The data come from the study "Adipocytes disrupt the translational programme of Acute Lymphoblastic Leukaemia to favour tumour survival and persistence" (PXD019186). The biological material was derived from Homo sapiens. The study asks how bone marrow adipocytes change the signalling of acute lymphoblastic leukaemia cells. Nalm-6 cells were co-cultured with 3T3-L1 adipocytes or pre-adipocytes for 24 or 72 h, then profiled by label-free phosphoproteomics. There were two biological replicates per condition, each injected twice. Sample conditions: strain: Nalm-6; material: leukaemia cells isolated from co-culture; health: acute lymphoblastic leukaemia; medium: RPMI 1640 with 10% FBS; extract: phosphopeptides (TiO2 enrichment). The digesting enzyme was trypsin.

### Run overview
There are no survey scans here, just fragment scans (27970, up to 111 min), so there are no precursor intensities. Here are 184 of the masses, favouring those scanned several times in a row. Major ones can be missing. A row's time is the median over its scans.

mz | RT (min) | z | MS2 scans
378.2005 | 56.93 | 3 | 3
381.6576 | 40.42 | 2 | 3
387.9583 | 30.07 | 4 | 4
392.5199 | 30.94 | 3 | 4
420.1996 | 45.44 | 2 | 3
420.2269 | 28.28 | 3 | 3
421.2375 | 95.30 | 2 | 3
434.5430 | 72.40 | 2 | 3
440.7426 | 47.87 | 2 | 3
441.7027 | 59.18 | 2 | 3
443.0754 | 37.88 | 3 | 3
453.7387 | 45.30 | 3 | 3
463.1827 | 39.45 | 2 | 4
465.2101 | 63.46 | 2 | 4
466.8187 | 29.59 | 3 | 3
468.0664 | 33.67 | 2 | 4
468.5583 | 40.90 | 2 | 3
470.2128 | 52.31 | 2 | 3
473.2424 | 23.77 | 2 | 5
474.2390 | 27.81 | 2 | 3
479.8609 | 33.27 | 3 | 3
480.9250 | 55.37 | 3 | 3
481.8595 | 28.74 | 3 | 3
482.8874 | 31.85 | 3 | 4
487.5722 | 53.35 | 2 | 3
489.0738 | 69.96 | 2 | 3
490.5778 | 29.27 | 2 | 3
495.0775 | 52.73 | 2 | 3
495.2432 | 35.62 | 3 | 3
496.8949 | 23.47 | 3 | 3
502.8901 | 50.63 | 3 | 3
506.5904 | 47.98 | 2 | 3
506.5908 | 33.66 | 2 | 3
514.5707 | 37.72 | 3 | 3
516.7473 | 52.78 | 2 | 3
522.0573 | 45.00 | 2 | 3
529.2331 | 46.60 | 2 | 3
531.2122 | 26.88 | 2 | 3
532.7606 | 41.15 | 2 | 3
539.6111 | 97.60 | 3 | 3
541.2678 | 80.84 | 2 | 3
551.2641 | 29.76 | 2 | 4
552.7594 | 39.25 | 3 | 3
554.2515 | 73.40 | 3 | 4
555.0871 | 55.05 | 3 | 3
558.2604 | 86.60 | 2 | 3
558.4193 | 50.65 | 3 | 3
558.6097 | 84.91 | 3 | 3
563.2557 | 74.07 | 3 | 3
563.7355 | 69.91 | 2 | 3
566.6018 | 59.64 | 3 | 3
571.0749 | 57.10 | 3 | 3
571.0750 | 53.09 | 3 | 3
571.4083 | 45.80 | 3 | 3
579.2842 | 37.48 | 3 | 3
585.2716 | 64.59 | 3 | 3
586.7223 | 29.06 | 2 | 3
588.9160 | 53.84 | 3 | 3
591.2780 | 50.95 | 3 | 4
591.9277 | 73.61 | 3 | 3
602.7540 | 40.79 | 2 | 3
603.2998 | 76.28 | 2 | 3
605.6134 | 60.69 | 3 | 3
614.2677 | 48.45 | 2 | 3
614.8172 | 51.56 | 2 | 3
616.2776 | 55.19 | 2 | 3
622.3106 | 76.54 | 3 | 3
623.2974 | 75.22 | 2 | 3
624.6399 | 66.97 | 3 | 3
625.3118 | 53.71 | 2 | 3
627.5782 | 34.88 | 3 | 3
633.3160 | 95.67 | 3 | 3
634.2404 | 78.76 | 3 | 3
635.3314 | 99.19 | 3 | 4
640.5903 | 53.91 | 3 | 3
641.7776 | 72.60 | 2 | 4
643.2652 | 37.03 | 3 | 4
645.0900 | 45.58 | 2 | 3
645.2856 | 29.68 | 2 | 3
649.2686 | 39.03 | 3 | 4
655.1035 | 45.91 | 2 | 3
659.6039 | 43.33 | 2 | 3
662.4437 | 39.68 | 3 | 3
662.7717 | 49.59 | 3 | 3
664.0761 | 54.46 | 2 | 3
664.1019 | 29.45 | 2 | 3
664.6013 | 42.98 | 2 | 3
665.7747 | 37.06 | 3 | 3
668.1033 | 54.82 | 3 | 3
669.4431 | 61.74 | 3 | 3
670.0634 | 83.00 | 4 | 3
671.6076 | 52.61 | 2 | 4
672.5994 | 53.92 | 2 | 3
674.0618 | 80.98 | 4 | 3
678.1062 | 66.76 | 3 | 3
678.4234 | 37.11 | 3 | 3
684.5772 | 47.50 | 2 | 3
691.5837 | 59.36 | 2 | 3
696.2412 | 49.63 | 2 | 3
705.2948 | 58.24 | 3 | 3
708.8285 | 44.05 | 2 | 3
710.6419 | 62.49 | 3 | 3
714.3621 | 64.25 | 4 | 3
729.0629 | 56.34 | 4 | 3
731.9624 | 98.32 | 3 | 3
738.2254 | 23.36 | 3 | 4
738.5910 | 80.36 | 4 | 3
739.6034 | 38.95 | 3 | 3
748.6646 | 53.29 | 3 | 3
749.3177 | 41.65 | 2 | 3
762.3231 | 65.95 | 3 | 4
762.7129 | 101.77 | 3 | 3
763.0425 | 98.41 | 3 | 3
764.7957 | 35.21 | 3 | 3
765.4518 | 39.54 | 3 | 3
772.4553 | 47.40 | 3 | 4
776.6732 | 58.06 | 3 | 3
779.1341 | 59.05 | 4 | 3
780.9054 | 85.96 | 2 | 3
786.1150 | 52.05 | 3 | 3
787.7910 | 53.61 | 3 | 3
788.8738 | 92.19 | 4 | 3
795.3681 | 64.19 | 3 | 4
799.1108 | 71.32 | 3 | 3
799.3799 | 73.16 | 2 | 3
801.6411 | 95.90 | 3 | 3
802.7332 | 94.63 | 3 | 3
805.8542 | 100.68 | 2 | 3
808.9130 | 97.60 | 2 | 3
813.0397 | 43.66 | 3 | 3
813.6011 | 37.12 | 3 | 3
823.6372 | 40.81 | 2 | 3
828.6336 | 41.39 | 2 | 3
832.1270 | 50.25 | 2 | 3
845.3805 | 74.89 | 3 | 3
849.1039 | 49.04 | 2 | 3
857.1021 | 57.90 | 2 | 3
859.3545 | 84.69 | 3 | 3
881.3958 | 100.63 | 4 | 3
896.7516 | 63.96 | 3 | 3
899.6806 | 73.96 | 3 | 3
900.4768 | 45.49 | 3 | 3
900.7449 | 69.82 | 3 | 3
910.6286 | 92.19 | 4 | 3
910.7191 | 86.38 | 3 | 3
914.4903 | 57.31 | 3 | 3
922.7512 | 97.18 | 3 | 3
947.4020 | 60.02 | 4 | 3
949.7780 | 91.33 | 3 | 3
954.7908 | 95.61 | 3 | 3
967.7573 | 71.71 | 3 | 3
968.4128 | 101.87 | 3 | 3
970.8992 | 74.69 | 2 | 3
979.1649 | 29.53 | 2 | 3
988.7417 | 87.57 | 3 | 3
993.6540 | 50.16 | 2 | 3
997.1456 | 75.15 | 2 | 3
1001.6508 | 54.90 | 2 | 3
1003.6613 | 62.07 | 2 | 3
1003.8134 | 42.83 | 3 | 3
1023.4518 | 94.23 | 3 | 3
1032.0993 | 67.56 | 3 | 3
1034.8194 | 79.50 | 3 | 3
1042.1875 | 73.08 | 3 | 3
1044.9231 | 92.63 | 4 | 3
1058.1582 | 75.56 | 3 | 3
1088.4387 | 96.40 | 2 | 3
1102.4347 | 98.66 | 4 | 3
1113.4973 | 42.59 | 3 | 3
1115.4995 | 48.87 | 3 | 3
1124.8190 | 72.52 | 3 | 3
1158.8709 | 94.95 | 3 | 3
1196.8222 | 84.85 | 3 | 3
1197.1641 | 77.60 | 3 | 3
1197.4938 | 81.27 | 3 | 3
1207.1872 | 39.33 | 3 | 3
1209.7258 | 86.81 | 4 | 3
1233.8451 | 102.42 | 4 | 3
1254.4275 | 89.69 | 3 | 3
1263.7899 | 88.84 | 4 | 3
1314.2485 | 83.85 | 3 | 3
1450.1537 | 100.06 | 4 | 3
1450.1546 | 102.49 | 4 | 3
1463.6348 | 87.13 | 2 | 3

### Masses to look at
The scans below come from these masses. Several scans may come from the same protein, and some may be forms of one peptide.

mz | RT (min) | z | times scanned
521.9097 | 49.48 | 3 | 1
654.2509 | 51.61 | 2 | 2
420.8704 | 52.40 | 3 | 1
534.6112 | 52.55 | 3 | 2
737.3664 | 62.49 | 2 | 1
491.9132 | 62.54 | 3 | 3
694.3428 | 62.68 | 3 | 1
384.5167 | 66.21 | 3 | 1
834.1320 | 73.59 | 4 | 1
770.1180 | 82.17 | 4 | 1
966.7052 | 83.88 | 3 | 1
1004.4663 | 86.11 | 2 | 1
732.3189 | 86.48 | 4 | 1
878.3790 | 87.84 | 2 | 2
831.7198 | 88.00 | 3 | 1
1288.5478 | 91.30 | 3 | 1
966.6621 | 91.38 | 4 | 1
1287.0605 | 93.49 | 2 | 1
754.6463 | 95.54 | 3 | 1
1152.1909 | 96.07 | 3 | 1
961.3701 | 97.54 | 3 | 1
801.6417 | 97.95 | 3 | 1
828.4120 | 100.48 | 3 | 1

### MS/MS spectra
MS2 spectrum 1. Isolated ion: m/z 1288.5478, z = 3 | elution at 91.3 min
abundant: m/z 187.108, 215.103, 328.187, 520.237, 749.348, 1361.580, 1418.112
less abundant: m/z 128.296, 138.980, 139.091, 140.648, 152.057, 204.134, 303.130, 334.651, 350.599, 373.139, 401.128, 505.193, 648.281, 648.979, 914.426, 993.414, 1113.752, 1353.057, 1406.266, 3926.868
Peak labels:
* 187.108 = a2
* 204.134 = y2
* 215.103 = b2
* 303.130 = SNT internal
* 328.187 = b3
* 520.237 = y5
* 749.348 = y7
* 993.414 = y9
* 1361.580 = y26-H3PO4 2+
* 1418.112 = y27-H3PO4 2+
Ranked matches:
1) DVISNTSDVIGTC[Carbamidomethyl]EAADVAQKVDEDS[Phospho]AEDTQSNDGK (prob. 0.40)
2) DVISNTSDVIGT[Phospho]C[Carbamidomethyl]EAADVAQKVDEDSAEDTQSNDGK (prob. 0.15)
The doubt is over which residue is modified.
From: STE20-like serine/threonine-protein kinase (SLK, Q9H2G2), if the peptide is right

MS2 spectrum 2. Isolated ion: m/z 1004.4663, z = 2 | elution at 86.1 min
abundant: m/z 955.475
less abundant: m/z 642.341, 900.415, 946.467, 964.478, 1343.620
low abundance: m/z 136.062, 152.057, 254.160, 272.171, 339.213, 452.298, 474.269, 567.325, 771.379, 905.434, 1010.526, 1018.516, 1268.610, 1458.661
Peak labels:
* 254.160 = y2-H2O
* 272.171 = y2
* 339.213 = b3-H3PO4
* 452.298 = b4-H3PO4
* 567.325 = b5-H3PO4
* 642.341 = y5
* 771.379 = y6
* 900.415 = y7
* 955.475 = precursor-H3PO4 2+
* 1010.526 = b10-H3PO4
* 1268.610 = b12-H3PO4
* 1343.620 = y12
* 1458.661 = y13
Ranked matches:
1) RLS[Phospho]LDASAVDEEPC[Carbamidomethyl]LPR (prob. 0.90)
From: Rho guanine nucleotide exchange factor 18 (ARHGEF18, Q6ZSZ5)

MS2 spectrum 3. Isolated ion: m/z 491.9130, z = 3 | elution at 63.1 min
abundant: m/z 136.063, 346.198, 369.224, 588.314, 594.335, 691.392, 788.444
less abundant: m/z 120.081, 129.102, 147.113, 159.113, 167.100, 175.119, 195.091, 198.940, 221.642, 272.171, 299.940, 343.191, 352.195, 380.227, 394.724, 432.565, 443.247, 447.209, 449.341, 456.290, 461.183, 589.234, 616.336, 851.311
Peak labels:
* 175.119 = y1
* 272.171 = y2
* 346.198 = y6 2+
* 352.195 = y3-NH3
* 369.224 = y3
* 394.724 = y7 2+
* 443.247 = y8 2+
* 461.183 = b4
* 588.314 = b6-H3PO4
* 589.234 = b5
* 594.335 = y5
* 691.392 = y6
* 788.444 = y7
Ranked matches:
1) VS[Phospho]PPQPPPPQPPR (prob. 0.99)
From: Isoform 5 of Splicing factor 1 (SF1, Q15637-5)

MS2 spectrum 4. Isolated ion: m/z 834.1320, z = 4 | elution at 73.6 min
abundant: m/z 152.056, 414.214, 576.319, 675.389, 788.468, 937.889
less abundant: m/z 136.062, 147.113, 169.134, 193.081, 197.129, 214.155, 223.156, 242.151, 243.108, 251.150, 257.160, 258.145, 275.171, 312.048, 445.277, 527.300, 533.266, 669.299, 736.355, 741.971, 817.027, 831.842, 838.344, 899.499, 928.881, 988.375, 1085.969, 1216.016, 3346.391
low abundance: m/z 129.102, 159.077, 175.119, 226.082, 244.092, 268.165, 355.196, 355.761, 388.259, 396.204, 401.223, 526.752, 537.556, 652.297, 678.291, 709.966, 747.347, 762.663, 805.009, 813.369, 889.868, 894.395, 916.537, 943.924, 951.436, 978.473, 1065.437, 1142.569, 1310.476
Peak labels:
* 129.102 = y1-H2O
* 147.113 = y1
* 214.155 = a2
* 242.151 = b2
* 257.160 = y2-H2O
* 258.145 = y2-NH3
* 275.171 = y2
* 355.196 = b6-NH3 2+
* 388.259 = y3
* 401.223 = LVMG internal
* 445.277 = y4
* 576.319 = y5
* 675.389 = y6
* 788.468 = y7
* 899.499 = y8-NH3
* 916.537 = y8
Ranked matches:
1) QLQDKLNES[Phospho]DEQHQENEGTNQLVMGIQK (prob. 0.60)
2) QLQDKLNESDEQHQENEGT[Phospho]NQLVMGIQK (prob. 0.30)
The doubt is over which residue is modified.
From: Transcription initiation factor TFIID subunit 7 (TAF7, Q15545)

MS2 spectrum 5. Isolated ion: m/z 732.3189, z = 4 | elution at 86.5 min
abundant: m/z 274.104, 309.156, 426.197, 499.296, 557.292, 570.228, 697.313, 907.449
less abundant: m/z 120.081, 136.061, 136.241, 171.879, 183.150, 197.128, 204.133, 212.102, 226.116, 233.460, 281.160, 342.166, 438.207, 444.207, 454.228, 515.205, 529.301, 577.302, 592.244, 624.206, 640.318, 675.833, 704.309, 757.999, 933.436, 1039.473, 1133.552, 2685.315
Peak labels:
* 204.133 = y2
* 212.102 = PN internal
* 274.104 = b3
* 309.156 = PPN internal
* 426.197 = b5-H2O
* 444.207 = b5
* 454.228 = y8 2+
* 557.292 = b6
* 697.313 = y6
* 907.449 = y8
* 1133.552 = y10
Ranked matches:
1) TGDLGIPPNPEDRS[Phospho]PS[Phospho]PEPIYNSEGK (prob. 0.90)
From: Isoform 5 of Splicing factor 1 (SF1, Q15637-5) (or a close relative)

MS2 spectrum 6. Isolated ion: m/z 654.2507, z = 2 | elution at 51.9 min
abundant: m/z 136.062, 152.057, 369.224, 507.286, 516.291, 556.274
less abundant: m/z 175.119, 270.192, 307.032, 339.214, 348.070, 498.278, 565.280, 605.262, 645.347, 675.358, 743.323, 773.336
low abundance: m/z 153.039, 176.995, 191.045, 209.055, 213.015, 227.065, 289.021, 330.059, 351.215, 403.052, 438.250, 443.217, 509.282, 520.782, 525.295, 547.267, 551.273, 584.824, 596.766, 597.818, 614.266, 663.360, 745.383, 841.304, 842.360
Peak labels: -
Ranked matches: no confident match

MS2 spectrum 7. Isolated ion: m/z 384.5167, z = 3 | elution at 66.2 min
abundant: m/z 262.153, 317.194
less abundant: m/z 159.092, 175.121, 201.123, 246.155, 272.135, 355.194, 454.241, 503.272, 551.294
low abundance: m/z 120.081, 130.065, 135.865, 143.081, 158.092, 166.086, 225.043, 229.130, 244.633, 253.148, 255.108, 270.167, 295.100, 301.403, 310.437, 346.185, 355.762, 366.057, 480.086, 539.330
Peak labels:
* 143.081 = AA internal
* 158.092 = y1-NH3
* 159.092 = immonium W
* 175.121 = y1
* 229.130 = y2-NH3
* 246.155 = y2
* 255.108 = b2-NH3
* 272.135 = b2
* 317.194 = y3
* 454.241 = b4-H3PO4
* 503.272 = y4
* 551.294 = b5-H3PO4
Ranked matches:
1) DRLS[Phospho]PWAAR (prob. 0.99)
From: Centrosomal protein of 128 kDa (CEP128, Q6ZU80)

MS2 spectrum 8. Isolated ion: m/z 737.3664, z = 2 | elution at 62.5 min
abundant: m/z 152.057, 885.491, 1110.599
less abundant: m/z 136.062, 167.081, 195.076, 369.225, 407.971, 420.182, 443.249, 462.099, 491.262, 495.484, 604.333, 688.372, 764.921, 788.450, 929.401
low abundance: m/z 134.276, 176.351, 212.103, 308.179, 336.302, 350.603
The same neutral mass as scan 3, in a different charge state. Shared peaks include that scan's y3, y7 and y8 2+.
Peak labels:
* 369.225 = y3
* 443.249 = y8 2+
* 491.262 = b5-H3PO4
* 604.333 = y11 2+
* 688.372 = precursor-H3PO4 2+
* 788.450 = y7
* 885.491 = y8
* 1110.599 = y10
Ranked matches:
1) VS[Phospho]PPQPPPPQPPR (prob. 0.90)
From: Isoform 5 of Splicing factor 1 (SF1, Q15637-5)

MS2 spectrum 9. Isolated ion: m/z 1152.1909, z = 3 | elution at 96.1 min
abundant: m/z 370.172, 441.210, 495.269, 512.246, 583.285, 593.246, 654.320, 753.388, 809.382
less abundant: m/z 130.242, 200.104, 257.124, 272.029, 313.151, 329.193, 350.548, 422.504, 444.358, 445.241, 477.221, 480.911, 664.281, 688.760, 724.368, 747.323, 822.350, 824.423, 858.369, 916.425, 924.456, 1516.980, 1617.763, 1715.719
Peak labels:
* 200.104 = AQ internal
* 257.124 = AQG internal
* 313.151 = b3
* 329.193 = y3
* 370.172 = b4
* 441.210 = b5
* 495.269 = y5-H3PO4
* 512.246 = b6
* 583.285 = b7
* 593.246 = y5
* 654.320 = b8
* 664.281 = y6
* 724.368 = y8-H3PO4
* 747.323 = y7-H2O
* 753.388 = b9
* 809.382 = y18-H3PO4 2+
* 822.350 = y8
* 824.423 = b10
* 858.369 = y18 2+
* 924.456 = y10-H3PO4
* 1617.763 = y18-H3PO4
Ranked matches:
1) [Acetyl]-AAQGAAAAVAAGTSGVAGEGEPGPGENAAAEGTAPS[Phospho]PGR (prob. 0.90)
From: Histone acetyltransferase KAT8 (KAT8, Q9H7Z6)

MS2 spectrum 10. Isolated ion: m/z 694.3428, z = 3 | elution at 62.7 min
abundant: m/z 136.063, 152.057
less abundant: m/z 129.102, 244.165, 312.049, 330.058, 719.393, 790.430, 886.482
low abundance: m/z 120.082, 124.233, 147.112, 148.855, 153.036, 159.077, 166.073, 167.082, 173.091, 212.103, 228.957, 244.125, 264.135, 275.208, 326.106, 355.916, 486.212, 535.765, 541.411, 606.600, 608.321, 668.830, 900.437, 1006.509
Peak labels:
* 129.102 = y1-H2O
* 147.112 = y1
* 212.103 = b3-H3PO4
* 275.208 = y2
* 668.830 = y13 2+
* 719.393 = y6
* 790.430 = y7
* 886.482 = y17 2+
* 1006.509 = y9
Ranked matches:
1) AAS[Phospho]PPLKGSVSSEASELDKK (prob. 0.90)
From: E3 ubiquitin-protein ligase DTX3L (DTX3L, Q8TDB6)

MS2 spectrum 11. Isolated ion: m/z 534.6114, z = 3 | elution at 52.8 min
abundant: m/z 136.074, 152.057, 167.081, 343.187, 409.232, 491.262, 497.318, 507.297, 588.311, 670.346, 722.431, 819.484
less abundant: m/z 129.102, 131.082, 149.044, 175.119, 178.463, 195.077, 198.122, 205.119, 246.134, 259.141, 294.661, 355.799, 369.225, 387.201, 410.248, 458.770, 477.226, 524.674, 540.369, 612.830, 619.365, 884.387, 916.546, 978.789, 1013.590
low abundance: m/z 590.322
Relative to scan 8, the neutral mass is about 128.09 Da heavier. Moved by the same mass, divided by the ion's charge: that scan's y3 to 497.318 (y4 here), y7 to 916.546 (y8 here), y8 to 1013.590 (y9 here), y8 2+ to 507.297 (y9 2+ here).
Peak labels:
* 129.102 = y1-H2O
* 410.248 = y7 2+
* 458.770 = y8 2+
* 491.262 = b5-H3PO4
* 497.318 = y4
* 507.297 = y9 2+
* 588.311 = b6-H3PO4
* 722.431 = y6
* 819.484 = y7
* 916.546 = y8
* 1013.590 = y9
Ranked matches:
1) VS[Phospho]PPQPPPPQPPRK (prob. 0.90)
From: Isoform 5 of Splicing factor 1 (SF1, Q15637-5)

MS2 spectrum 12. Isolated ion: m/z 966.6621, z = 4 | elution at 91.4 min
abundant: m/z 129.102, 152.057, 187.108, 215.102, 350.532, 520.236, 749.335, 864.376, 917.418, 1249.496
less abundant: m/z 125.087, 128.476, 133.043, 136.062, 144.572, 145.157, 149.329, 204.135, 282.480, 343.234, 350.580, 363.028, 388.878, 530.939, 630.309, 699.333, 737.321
Peak labels:
* 129.102 = y1-H2O
* 133.043 = immonium C(cam)
* 187.108 = a2
* 204.135 = y2
* 215.102 = b2
* 520.236 = y5
* 630.309 = b6
* 699.333 = b7-H2O
* 749.335 = y7
* 864.376 = y8
Ranked matches:
1) DVISNTSDVIGTC[Carbamidomethyl]EAADVAQKVDEDS[Phospho]AEDTQSNDGK (prob. 0.30)
2) DVISNTS[Phospho]DVIGTC[Carbamidomethyl]EAADVAQKVDEDSAEDTQSNDGK (prob. 0.10)
3) DVISNTSDVIGT[Phospho]C[Carbamidomethyl]EAADVAQKVDEDSAEDTQSNDGK (prob. 0.10)
4) DVIS[Phospho]NTSDVIGTC[Carbamidomethyl]EAADVAQKVDEDSAEDTQSNDGK (prob. 0.05)
The doubt is over which residue is modified.
From: STE20-like serine/threonine-protein kinase (SLK, Q9H2G2), if the peptide is right

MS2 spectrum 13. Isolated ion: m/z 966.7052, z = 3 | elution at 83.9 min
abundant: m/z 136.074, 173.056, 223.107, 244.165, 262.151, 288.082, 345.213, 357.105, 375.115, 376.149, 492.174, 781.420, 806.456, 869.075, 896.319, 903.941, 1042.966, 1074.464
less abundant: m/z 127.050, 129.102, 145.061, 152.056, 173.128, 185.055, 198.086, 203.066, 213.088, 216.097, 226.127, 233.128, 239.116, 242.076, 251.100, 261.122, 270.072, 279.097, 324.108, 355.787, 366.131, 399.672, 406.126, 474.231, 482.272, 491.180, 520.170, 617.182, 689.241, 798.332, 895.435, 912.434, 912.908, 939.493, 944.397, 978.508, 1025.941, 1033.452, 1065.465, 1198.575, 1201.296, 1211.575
Peak labels:
* 129.102 = y1-H2O
* 136.074 = immonium Y
* 145.061 = a2
* 173.056 = b2
* 185.055 = DS-H2O internal
* 203.066 = DS internal
* 213.088 = DP internal
* 233.128 = y4-NH3 2+
* 239.116 = HT internal
* 244.165 = y2
* 261.122 = PY internal
* 270.072 = b3-H2O
* 279.097 = YD internal
* 288.082 = b3
* 345.213 = y3
* 357.105 = b4-H2O
* 366.131 = DSY internal
* 375.115 = b4
* 376.149 = YDP internal
* 406.126 = EEM[Oxidation] internal
* 482.272 = y4
* 491.180 = DPYD internal
* 520.170 = b5-H2O
* 806.456 = y7
* 944.397 = y16-H3PO4 2+
* 1025.941 = y17-H3PO4 2+
* 1074.464 = y18-H3PO4 2+
* 1211.575 = y10
Ranked matches:
1) DGDSYDPYDFS[Phospho]DTEEEM[Oxidation]PQVHTPK (prob. 0.60)
2) DGDSYDPYDFSDT[Phospho]EEEM[Oxidation]PQVHTPK (prob. 0.30)
The doubt is over which residue is modified.
From: DNA replication licensing factor MCM3 (MCM3, P25205)

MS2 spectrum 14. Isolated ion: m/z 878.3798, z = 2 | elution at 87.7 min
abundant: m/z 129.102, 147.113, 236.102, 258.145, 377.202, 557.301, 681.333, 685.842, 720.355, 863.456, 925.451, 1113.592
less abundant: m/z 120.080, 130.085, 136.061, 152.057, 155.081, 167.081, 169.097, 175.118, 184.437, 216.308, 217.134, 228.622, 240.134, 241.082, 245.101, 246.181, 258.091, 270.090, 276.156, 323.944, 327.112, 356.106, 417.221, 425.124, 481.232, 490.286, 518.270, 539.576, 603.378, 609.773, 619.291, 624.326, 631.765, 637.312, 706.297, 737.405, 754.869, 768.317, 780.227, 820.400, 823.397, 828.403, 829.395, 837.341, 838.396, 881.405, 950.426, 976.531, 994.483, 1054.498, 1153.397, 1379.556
Peak labels:
* 129.102 = y1-H2O
* 130.085 = y1-NH3
* 147.113 = y1
* 258.091 = PC[Carbamidomethyl] internal
* 258.145 = y2-H2O
* 276.156 = y2
* 377.202 = y3
* 490.286 = y4
* 557.301 = y9 2+
* 603.378 = y5
* 637.312 = y10 2+
* 685.842 = y11 2+
* 720.355 = y12-H3PO4 2+
* 768.317 = PC[Carbamidomethyl]HIEM internal
* 780.227 = b6
* 829.395 = precursor-H3PO4 2+
* 863.456 = y7
* 976.531 = y8
* 1113.592 = y9
* 1153.397 = b9
* 1379.556 = b11
Ranked matches:
1) MSS[Phospho]PC[Carbamidomethyl]HIEMILTEK (prob. 0.95)
From: Large ribosomal subunit protein uL22 (RPL17, P18621)

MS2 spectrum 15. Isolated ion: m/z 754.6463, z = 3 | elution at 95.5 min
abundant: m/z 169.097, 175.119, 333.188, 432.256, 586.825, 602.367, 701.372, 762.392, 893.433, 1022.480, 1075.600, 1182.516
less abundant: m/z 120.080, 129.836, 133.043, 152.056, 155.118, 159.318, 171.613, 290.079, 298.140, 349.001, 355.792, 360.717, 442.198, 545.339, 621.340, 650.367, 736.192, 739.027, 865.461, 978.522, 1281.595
Peak labels:
* 133.043 = immonium C(cam)
* 169.097 = PA internal
* 175.119 = y1
* 290.079 = C[Carbamidomethyl]E internal
* 298.140 = b3-H3PO4
* 333.188 = y3
* 432.256 = y4
* 442.198 = b5-H3PO4
* 545.339 = y5
* 602.367 = y6
* 762.392 = y7
* 893.433 = y8
* 1022.480 = y9
* 1182.516 = y10
Ranked matches:
1) S[Phospho]LDGSGSEPAVC[Carbamidomethyl]EMC[Carbamidomethyl]GIVGTR (prob. 0.60)
2) SLDGSGS[Phospho]EPAVC[Carbamidomethyl]EMC[Carbamidomethyl]GIVGTR (prob. 0.25)
3) SLDGS[Phospho]GSEPAVC[Carbamidomethyl]EMC[Carbamidomethyl]GIVGTR (prob. 0.15)
The doubt is over which residue is modified.
From: Lethal(3)malignant brain tumor-like protein 2 (L3MBTL2, Q969R5)

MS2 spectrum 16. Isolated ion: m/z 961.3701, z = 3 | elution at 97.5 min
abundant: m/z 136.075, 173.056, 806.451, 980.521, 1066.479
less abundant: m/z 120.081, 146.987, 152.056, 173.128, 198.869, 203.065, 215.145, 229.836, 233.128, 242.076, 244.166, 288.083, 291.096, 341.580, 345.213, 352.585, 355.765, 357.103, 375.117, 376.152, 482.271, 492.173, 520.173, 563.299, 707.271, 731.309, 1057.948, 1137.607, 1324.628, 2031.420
Peak labels:
* 120.081 = immonium F
* 136.075 = immonium Y
* 173.056 = b2
* 203.065 = DS internal
* 233.128 = y4-NH3 2+
* 244.166 = y2
* 288.083 = b3
* 345.213 = y3
* 357.103 = b4-H2O
* 375.117 = b4
* 376.152 = YDP internal
* 482.271 = y4
* 520.173 = b5-H2O
* 806.451 = y7
* 1066.479 = y18-H3PO4 2+
* 1324.628 = y11
Ranked matches:
1) DGDSYDPYDFS[Phospho]DTEEEMPQVHTPK (prob. 0.60)
2) DGDSYDPYDFSDT[Phospho]EEEMPQVHTPK (prob. 0.20)
The doubt is over which residue is modified.
From: DNA replication licensing factor MCM3 (MCM3, P25205)

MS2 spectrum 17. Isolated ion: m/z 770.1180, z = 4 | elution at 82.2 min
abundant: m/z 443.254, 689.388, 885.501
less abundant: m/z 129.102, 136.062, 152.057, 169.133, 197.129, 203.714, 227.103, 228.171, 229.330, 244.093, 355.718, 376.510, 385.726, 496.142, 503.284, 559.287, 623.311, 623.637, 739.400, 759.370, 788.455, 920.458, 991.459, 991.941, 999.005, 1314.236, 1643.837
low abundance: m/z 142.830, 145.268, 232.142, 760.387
Peak labels:
* 129.102 = y1-H2O
* 169.133 = PV-CO internal
* 197.129 = PV internal
* 227.103 = PE internal
* 228.171 = b2
* 244.093 = EN internal
* 385.726 = y7-H2O 2+
* 443.254 = y8 2+
* 503.284 = y4
* 623.311 = b5
* 689.388 = y6
* 788.455 = y7
* 885.501 = y8
* 991.459 = b18-H3PO4 2+
Ranked matches:
1) VKEEHLDVAS[Phospho]PDKASS[Phospho]PELPVSVENIK (prob. 0.55)
2) VKEEHLDVASPDKAS[Phospho]S[Phospho]PELPVSVENIK (prob. 0.20)
3) VKEEHLDVAS[Phospho]PDKAS[Phospho]SPELPVSVENIK (prob. 0.15)
The doubt is over which residue is modified.
From: Lethal(3)malignant brain tumor-like protein 2 (L3MBTL2, Q969R5)

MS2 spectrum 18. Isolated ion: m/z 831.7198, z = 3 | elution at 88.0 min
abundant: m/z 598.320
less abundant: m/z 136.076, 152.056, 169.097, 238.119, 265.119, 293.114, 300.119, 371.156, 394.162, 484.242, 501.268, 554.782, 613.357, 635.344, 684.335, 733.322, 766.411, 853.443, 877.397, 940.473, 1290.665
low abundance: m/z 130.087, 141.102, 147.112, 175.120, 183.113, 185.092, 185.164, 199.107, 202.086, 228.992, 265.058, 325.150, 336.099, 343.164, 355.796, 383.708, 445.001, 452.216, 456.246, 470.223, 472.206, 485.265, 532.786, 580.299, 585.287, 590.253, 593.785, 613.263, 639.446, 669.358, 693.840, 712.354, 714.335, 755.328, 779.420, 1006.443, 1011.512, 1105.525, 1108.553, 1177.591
Peak labels:
* 130.087 = y1-NH3
* 136.076 = immonium Y
* 141.102 = PA-CO internal
* 147.112 = y1
* 169.097 = PA internal
* 185.092 = PS internal
* 199.107 = TP internal
* 265.058 = S[Phospho]P internal
* 265.119 = a2
* 293.114 = b2
* 300.119 = PSD internal
* 336.099 = S[Phospho]PA internal
* 343.164 = PASS internal
* 371.156 = PSDA internal
* 383.708 = y7 2+
* 394.162 = b3
* 452.216 = PPQE internal
* 484.242 = y4-NH3
* 501.268 = y4
* 554.782 = y11 2+
* 598.320 = y5
* 669.358 = y6
* 766.411 = y7
* 853.443 = y8
* 877.397 = b8
* 940.473 = y9
* 1006.443 = b9
* 1011.512 = y10
* 1108.553 = y11
* 1177.591 = y12-H3PO4
* 1290.665 = y13-H3PO4
Ranked matches:
1) YETPSDAIEVIS[Phospho]PASSPAPPQEK (prob. 0.99)
From: Nuclear receptor corepressor 1 (NCOR1, O75376)

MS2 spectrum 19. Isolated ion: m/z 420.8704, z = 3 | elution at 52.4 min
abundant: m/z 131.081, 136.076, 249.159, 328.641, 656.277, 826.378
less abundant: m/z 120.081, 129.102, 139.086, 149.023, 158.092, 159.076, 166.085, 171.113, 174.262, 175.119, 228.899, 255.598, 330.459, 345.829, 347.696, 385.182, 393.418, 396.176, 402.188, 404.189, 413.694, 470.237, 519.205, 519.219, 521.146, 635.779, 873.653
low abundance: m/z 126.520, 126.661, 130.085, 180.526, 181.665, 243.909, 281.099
Peak labels:
* 131.081 = a2
* 136.076 = immonium Y
* 158.092 = y1-NH3
* 159.076 = b2
* 171.113 = LG internal
* 175.119 = y1
* 328.641 = y5 2+
* 385.182 = y6 2+
* 404.189 = y3
* 413.694 = y7 2+
* 470.237 = y8 2+
* 519.219 = y4
* 656.277 = y5
* 826.378 = y7
Ranked matches:
1) SAYLGLHDNDR (prob. 0.99)
From: Putative RNA-binding protein Luc7-like 2 (LUC7L2, Q9Y383) (or a close relative)

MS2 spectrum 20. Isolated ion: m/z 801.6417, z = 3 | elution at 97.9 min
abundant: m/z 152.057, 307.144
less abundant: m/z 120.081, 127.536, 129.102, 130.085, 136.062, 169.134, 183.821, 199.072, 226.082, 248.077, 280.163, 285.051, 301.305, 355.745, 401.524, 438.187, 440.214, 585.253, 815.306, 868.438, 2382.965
Peak labels: -
Ranked matches: not identified

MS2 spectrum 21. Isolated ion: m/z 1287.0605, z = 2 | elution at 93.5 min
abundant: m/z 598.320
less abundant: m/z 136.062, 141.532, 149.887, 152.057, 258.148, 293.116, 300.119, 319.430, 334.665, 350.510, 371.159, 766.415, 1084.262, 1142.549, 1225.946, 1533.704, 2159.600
Peak labels:
* 258.148 = y2-H2O
* 293.116 = b2
* 300.119 = PSD internal
* 371.159 = PSDA internal
* 598.320 = y5
* 766.415 = y7
Ranked matches:
1) YETPSDAIEVIS[Phospho]PASS[Phospho]PAPPQEK (prob. 0.20)
2) YET[Phospho]PSDAIEVISPASS[Phospho]PAPPQEK (prob. 0.15)
3) YET[Phospho]PSDAIEVIS[Phospho]PASSPAPPQEK (prob. 0.05)
The doubt is over which residue is modified.
From: Nuclear receptor corepressor 1 (NCOR1, O75376), if the peptide is right

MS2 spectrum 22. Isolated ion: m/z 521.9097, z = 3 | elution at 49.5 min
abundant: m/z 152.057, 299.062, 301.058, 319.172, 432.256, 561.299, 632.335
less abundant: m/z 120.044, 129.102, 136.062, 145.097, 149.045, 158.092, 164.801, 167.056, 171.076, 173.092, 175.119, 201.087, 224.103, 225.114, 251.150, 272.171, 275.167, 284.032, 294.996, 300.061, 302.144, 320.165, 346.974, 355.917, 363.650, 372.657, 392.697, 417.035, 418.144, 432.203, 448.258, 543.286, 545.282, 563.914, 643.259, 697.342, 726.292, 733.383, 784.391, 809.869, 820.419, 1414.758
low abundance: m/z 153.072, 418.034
Peak labels:
* 145.097 = AT-CO internal
* 158.092 = y1-NH3
* 173.092 = AT internal
* 175.119 = y1
* 201.087 = AE internal
* 251.150 = b2
* 302.144 = y3-NH3
* 319.172 = y3
* 363.650 = b7-H2O 2+
* 372.657 = b7 2+
* 418.144 = b3
* 432.256 = y4
* 543.286 = y5-H2O
* 545.282 = b6-H3PO4
* 561.299 = y5
* 632.335 = y6
* 643.259 = b6
* 726.292 = b7-H2O
* 733.383 = y7
* 820.419 = y8
Ranked matches:
1) LHS[Phospho]PGATSTAELGSR (prob. 0.99)
From: Centrosome-associated protein CEP250 (CEP250, Q9BV73)

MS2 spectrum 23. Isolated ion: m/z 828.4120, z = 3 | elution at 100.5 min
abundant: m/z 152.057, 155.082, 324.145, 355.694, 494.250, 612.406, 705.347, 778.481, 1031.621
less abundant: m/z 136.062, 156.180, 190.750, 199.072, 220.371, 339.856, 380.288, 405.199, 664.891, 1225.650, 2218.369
Peak labels:
* 155.082 = PG internal
* 324.145 = b2
* 405.199 = b3-H2O
* 494.250 = b4
* 612.406 = y6
* 705.347 = b7
* 778.481 = y8-H3PO4
* 1031.621 = y11-H3PO4
Ranked matches:
1) HWVAPGGPYSAETPGVPS[Phospho]PIAALK selected as M+1 (prob. 0.90)
From: Interferon regulatory factor 2-binding protein 1 (IRF2BP1, Q8IU81)

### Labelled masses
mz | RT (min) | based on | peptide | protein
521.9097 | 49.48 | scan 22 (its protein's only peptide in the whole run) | LHS[Phospho]PGATSTAELGSR | CEP250 (rests on one peptide)
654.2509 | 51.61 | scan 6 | unassigned | -
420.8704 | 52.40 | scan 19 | SAYLGLHDNDR | LUC7L2 (or a close relative)
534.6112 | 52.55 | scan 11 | VS[Phospho]PPQPPPPQPPRK | SF1
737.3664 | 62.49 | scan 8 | VS[Phospho]PPQPPPPQPPR | SF1
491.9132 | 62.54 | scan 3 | VS[Phospho]PPQPPPPQPPR | SF1
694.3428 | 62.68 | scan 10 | AAS[Phospho]PPLKGSVSSEASELDKK | DTX3L
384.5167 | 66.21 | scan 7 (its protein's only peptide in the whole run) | DRLS[Phospho]PWAAR | CEP128 (rests on one peptide)
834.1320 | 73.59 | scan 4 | QLQDKLNES[Phospho]DEQHQENEGTNQLVMGIQK (site uncertain) | TAF7
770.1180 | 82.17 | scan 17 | VKEEHLDVAS[Phospho]PDKASS[Phospho]PELPVSVENIK (site uncertain) | L3MBTL2
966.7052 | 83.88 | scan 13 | DGDSYDPYDFS[Phospho]DTEEEM[Oxidation]PQVHTPK (site uncertain) | MCM3
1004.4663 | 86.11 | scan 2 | RLS[Phospho]LDASAVDEEPC[Carbamidomethyl]LPR | ARHGEF18
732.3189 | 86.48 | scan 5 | TGDLGIPPNPEDRS[Phospho]PS[Phospho]PEPIYNSEGK | SF1 (or a close relative)
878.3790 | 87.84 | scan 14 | MSS[Phospho]PC[Carbamidomethyl]HIEMILTEK | RPL17
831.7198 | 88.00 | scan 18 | YETPSDAIEVIS[Phospho]PASSPAPPQEK | NCOR1
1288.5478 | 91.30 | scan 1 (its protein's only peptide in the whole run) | DVISNTSDVIGTC[Carbamidomethyl]EAADVAQKVDEDS[Phospho]AEDTQSNDGK (only a guess) | SLK, if the peptide is right (rests on one peptide)
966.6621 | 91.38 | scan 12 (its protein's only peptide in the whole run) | DVISNTSDVIGTC[Carbamidomethyl]EAADVAQKVDEDS[Phospho]AEDTQSNDGK (only a guess) | SLK, if the peptide is right (rests on one peptide)
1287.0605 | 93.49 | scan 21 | YETPSDAIEVIS[Phospho]PASS[Phospho]PAPPQEK (only a guess) | NCOR1, if the peptide is right
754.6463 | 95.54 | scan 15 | S[Phospho]LDGSGSEPAVC[Carbamidomethyl]EMC[Carbamidomethyl]GIVGTR (site uncertain) | L3MBTL2
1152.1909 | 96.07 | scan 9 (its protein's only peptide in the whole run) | [Acetyl]-AAQGAAAAVAAGTSGVAGEGEPGPGENAAAEGTAPS[Phospho]PGR | KAT8 (rests on one peptide)
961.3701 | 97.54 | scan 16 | DGDSYDPYDFS[Phospho]DTEEEMPQVHTPK (site uncertain) | MCM3
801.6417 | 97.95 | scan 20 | unassigned | -
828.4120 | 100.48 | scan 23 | HWVAPGGPYSAETPGVPS[Phospho]PIAALK selected as M+1 | IRF2BP1

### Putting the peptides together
- Scans 3, 5, 8 and 11: 3 peptides of Isoform 5 of Splicing factor 1 (SF1, Q15637-5). These scans cover residues 111-124 and 192-217 of its 673 residues. 1 of the peptides could also come from a close relative.
- Scans 15 and 17: 2 peptides of Lethal(3)malignant brain tumor-like protein 2 (L3MBTL2, Q969R5). These scans cover residues 79-99 and 674-700 of its 705 residues.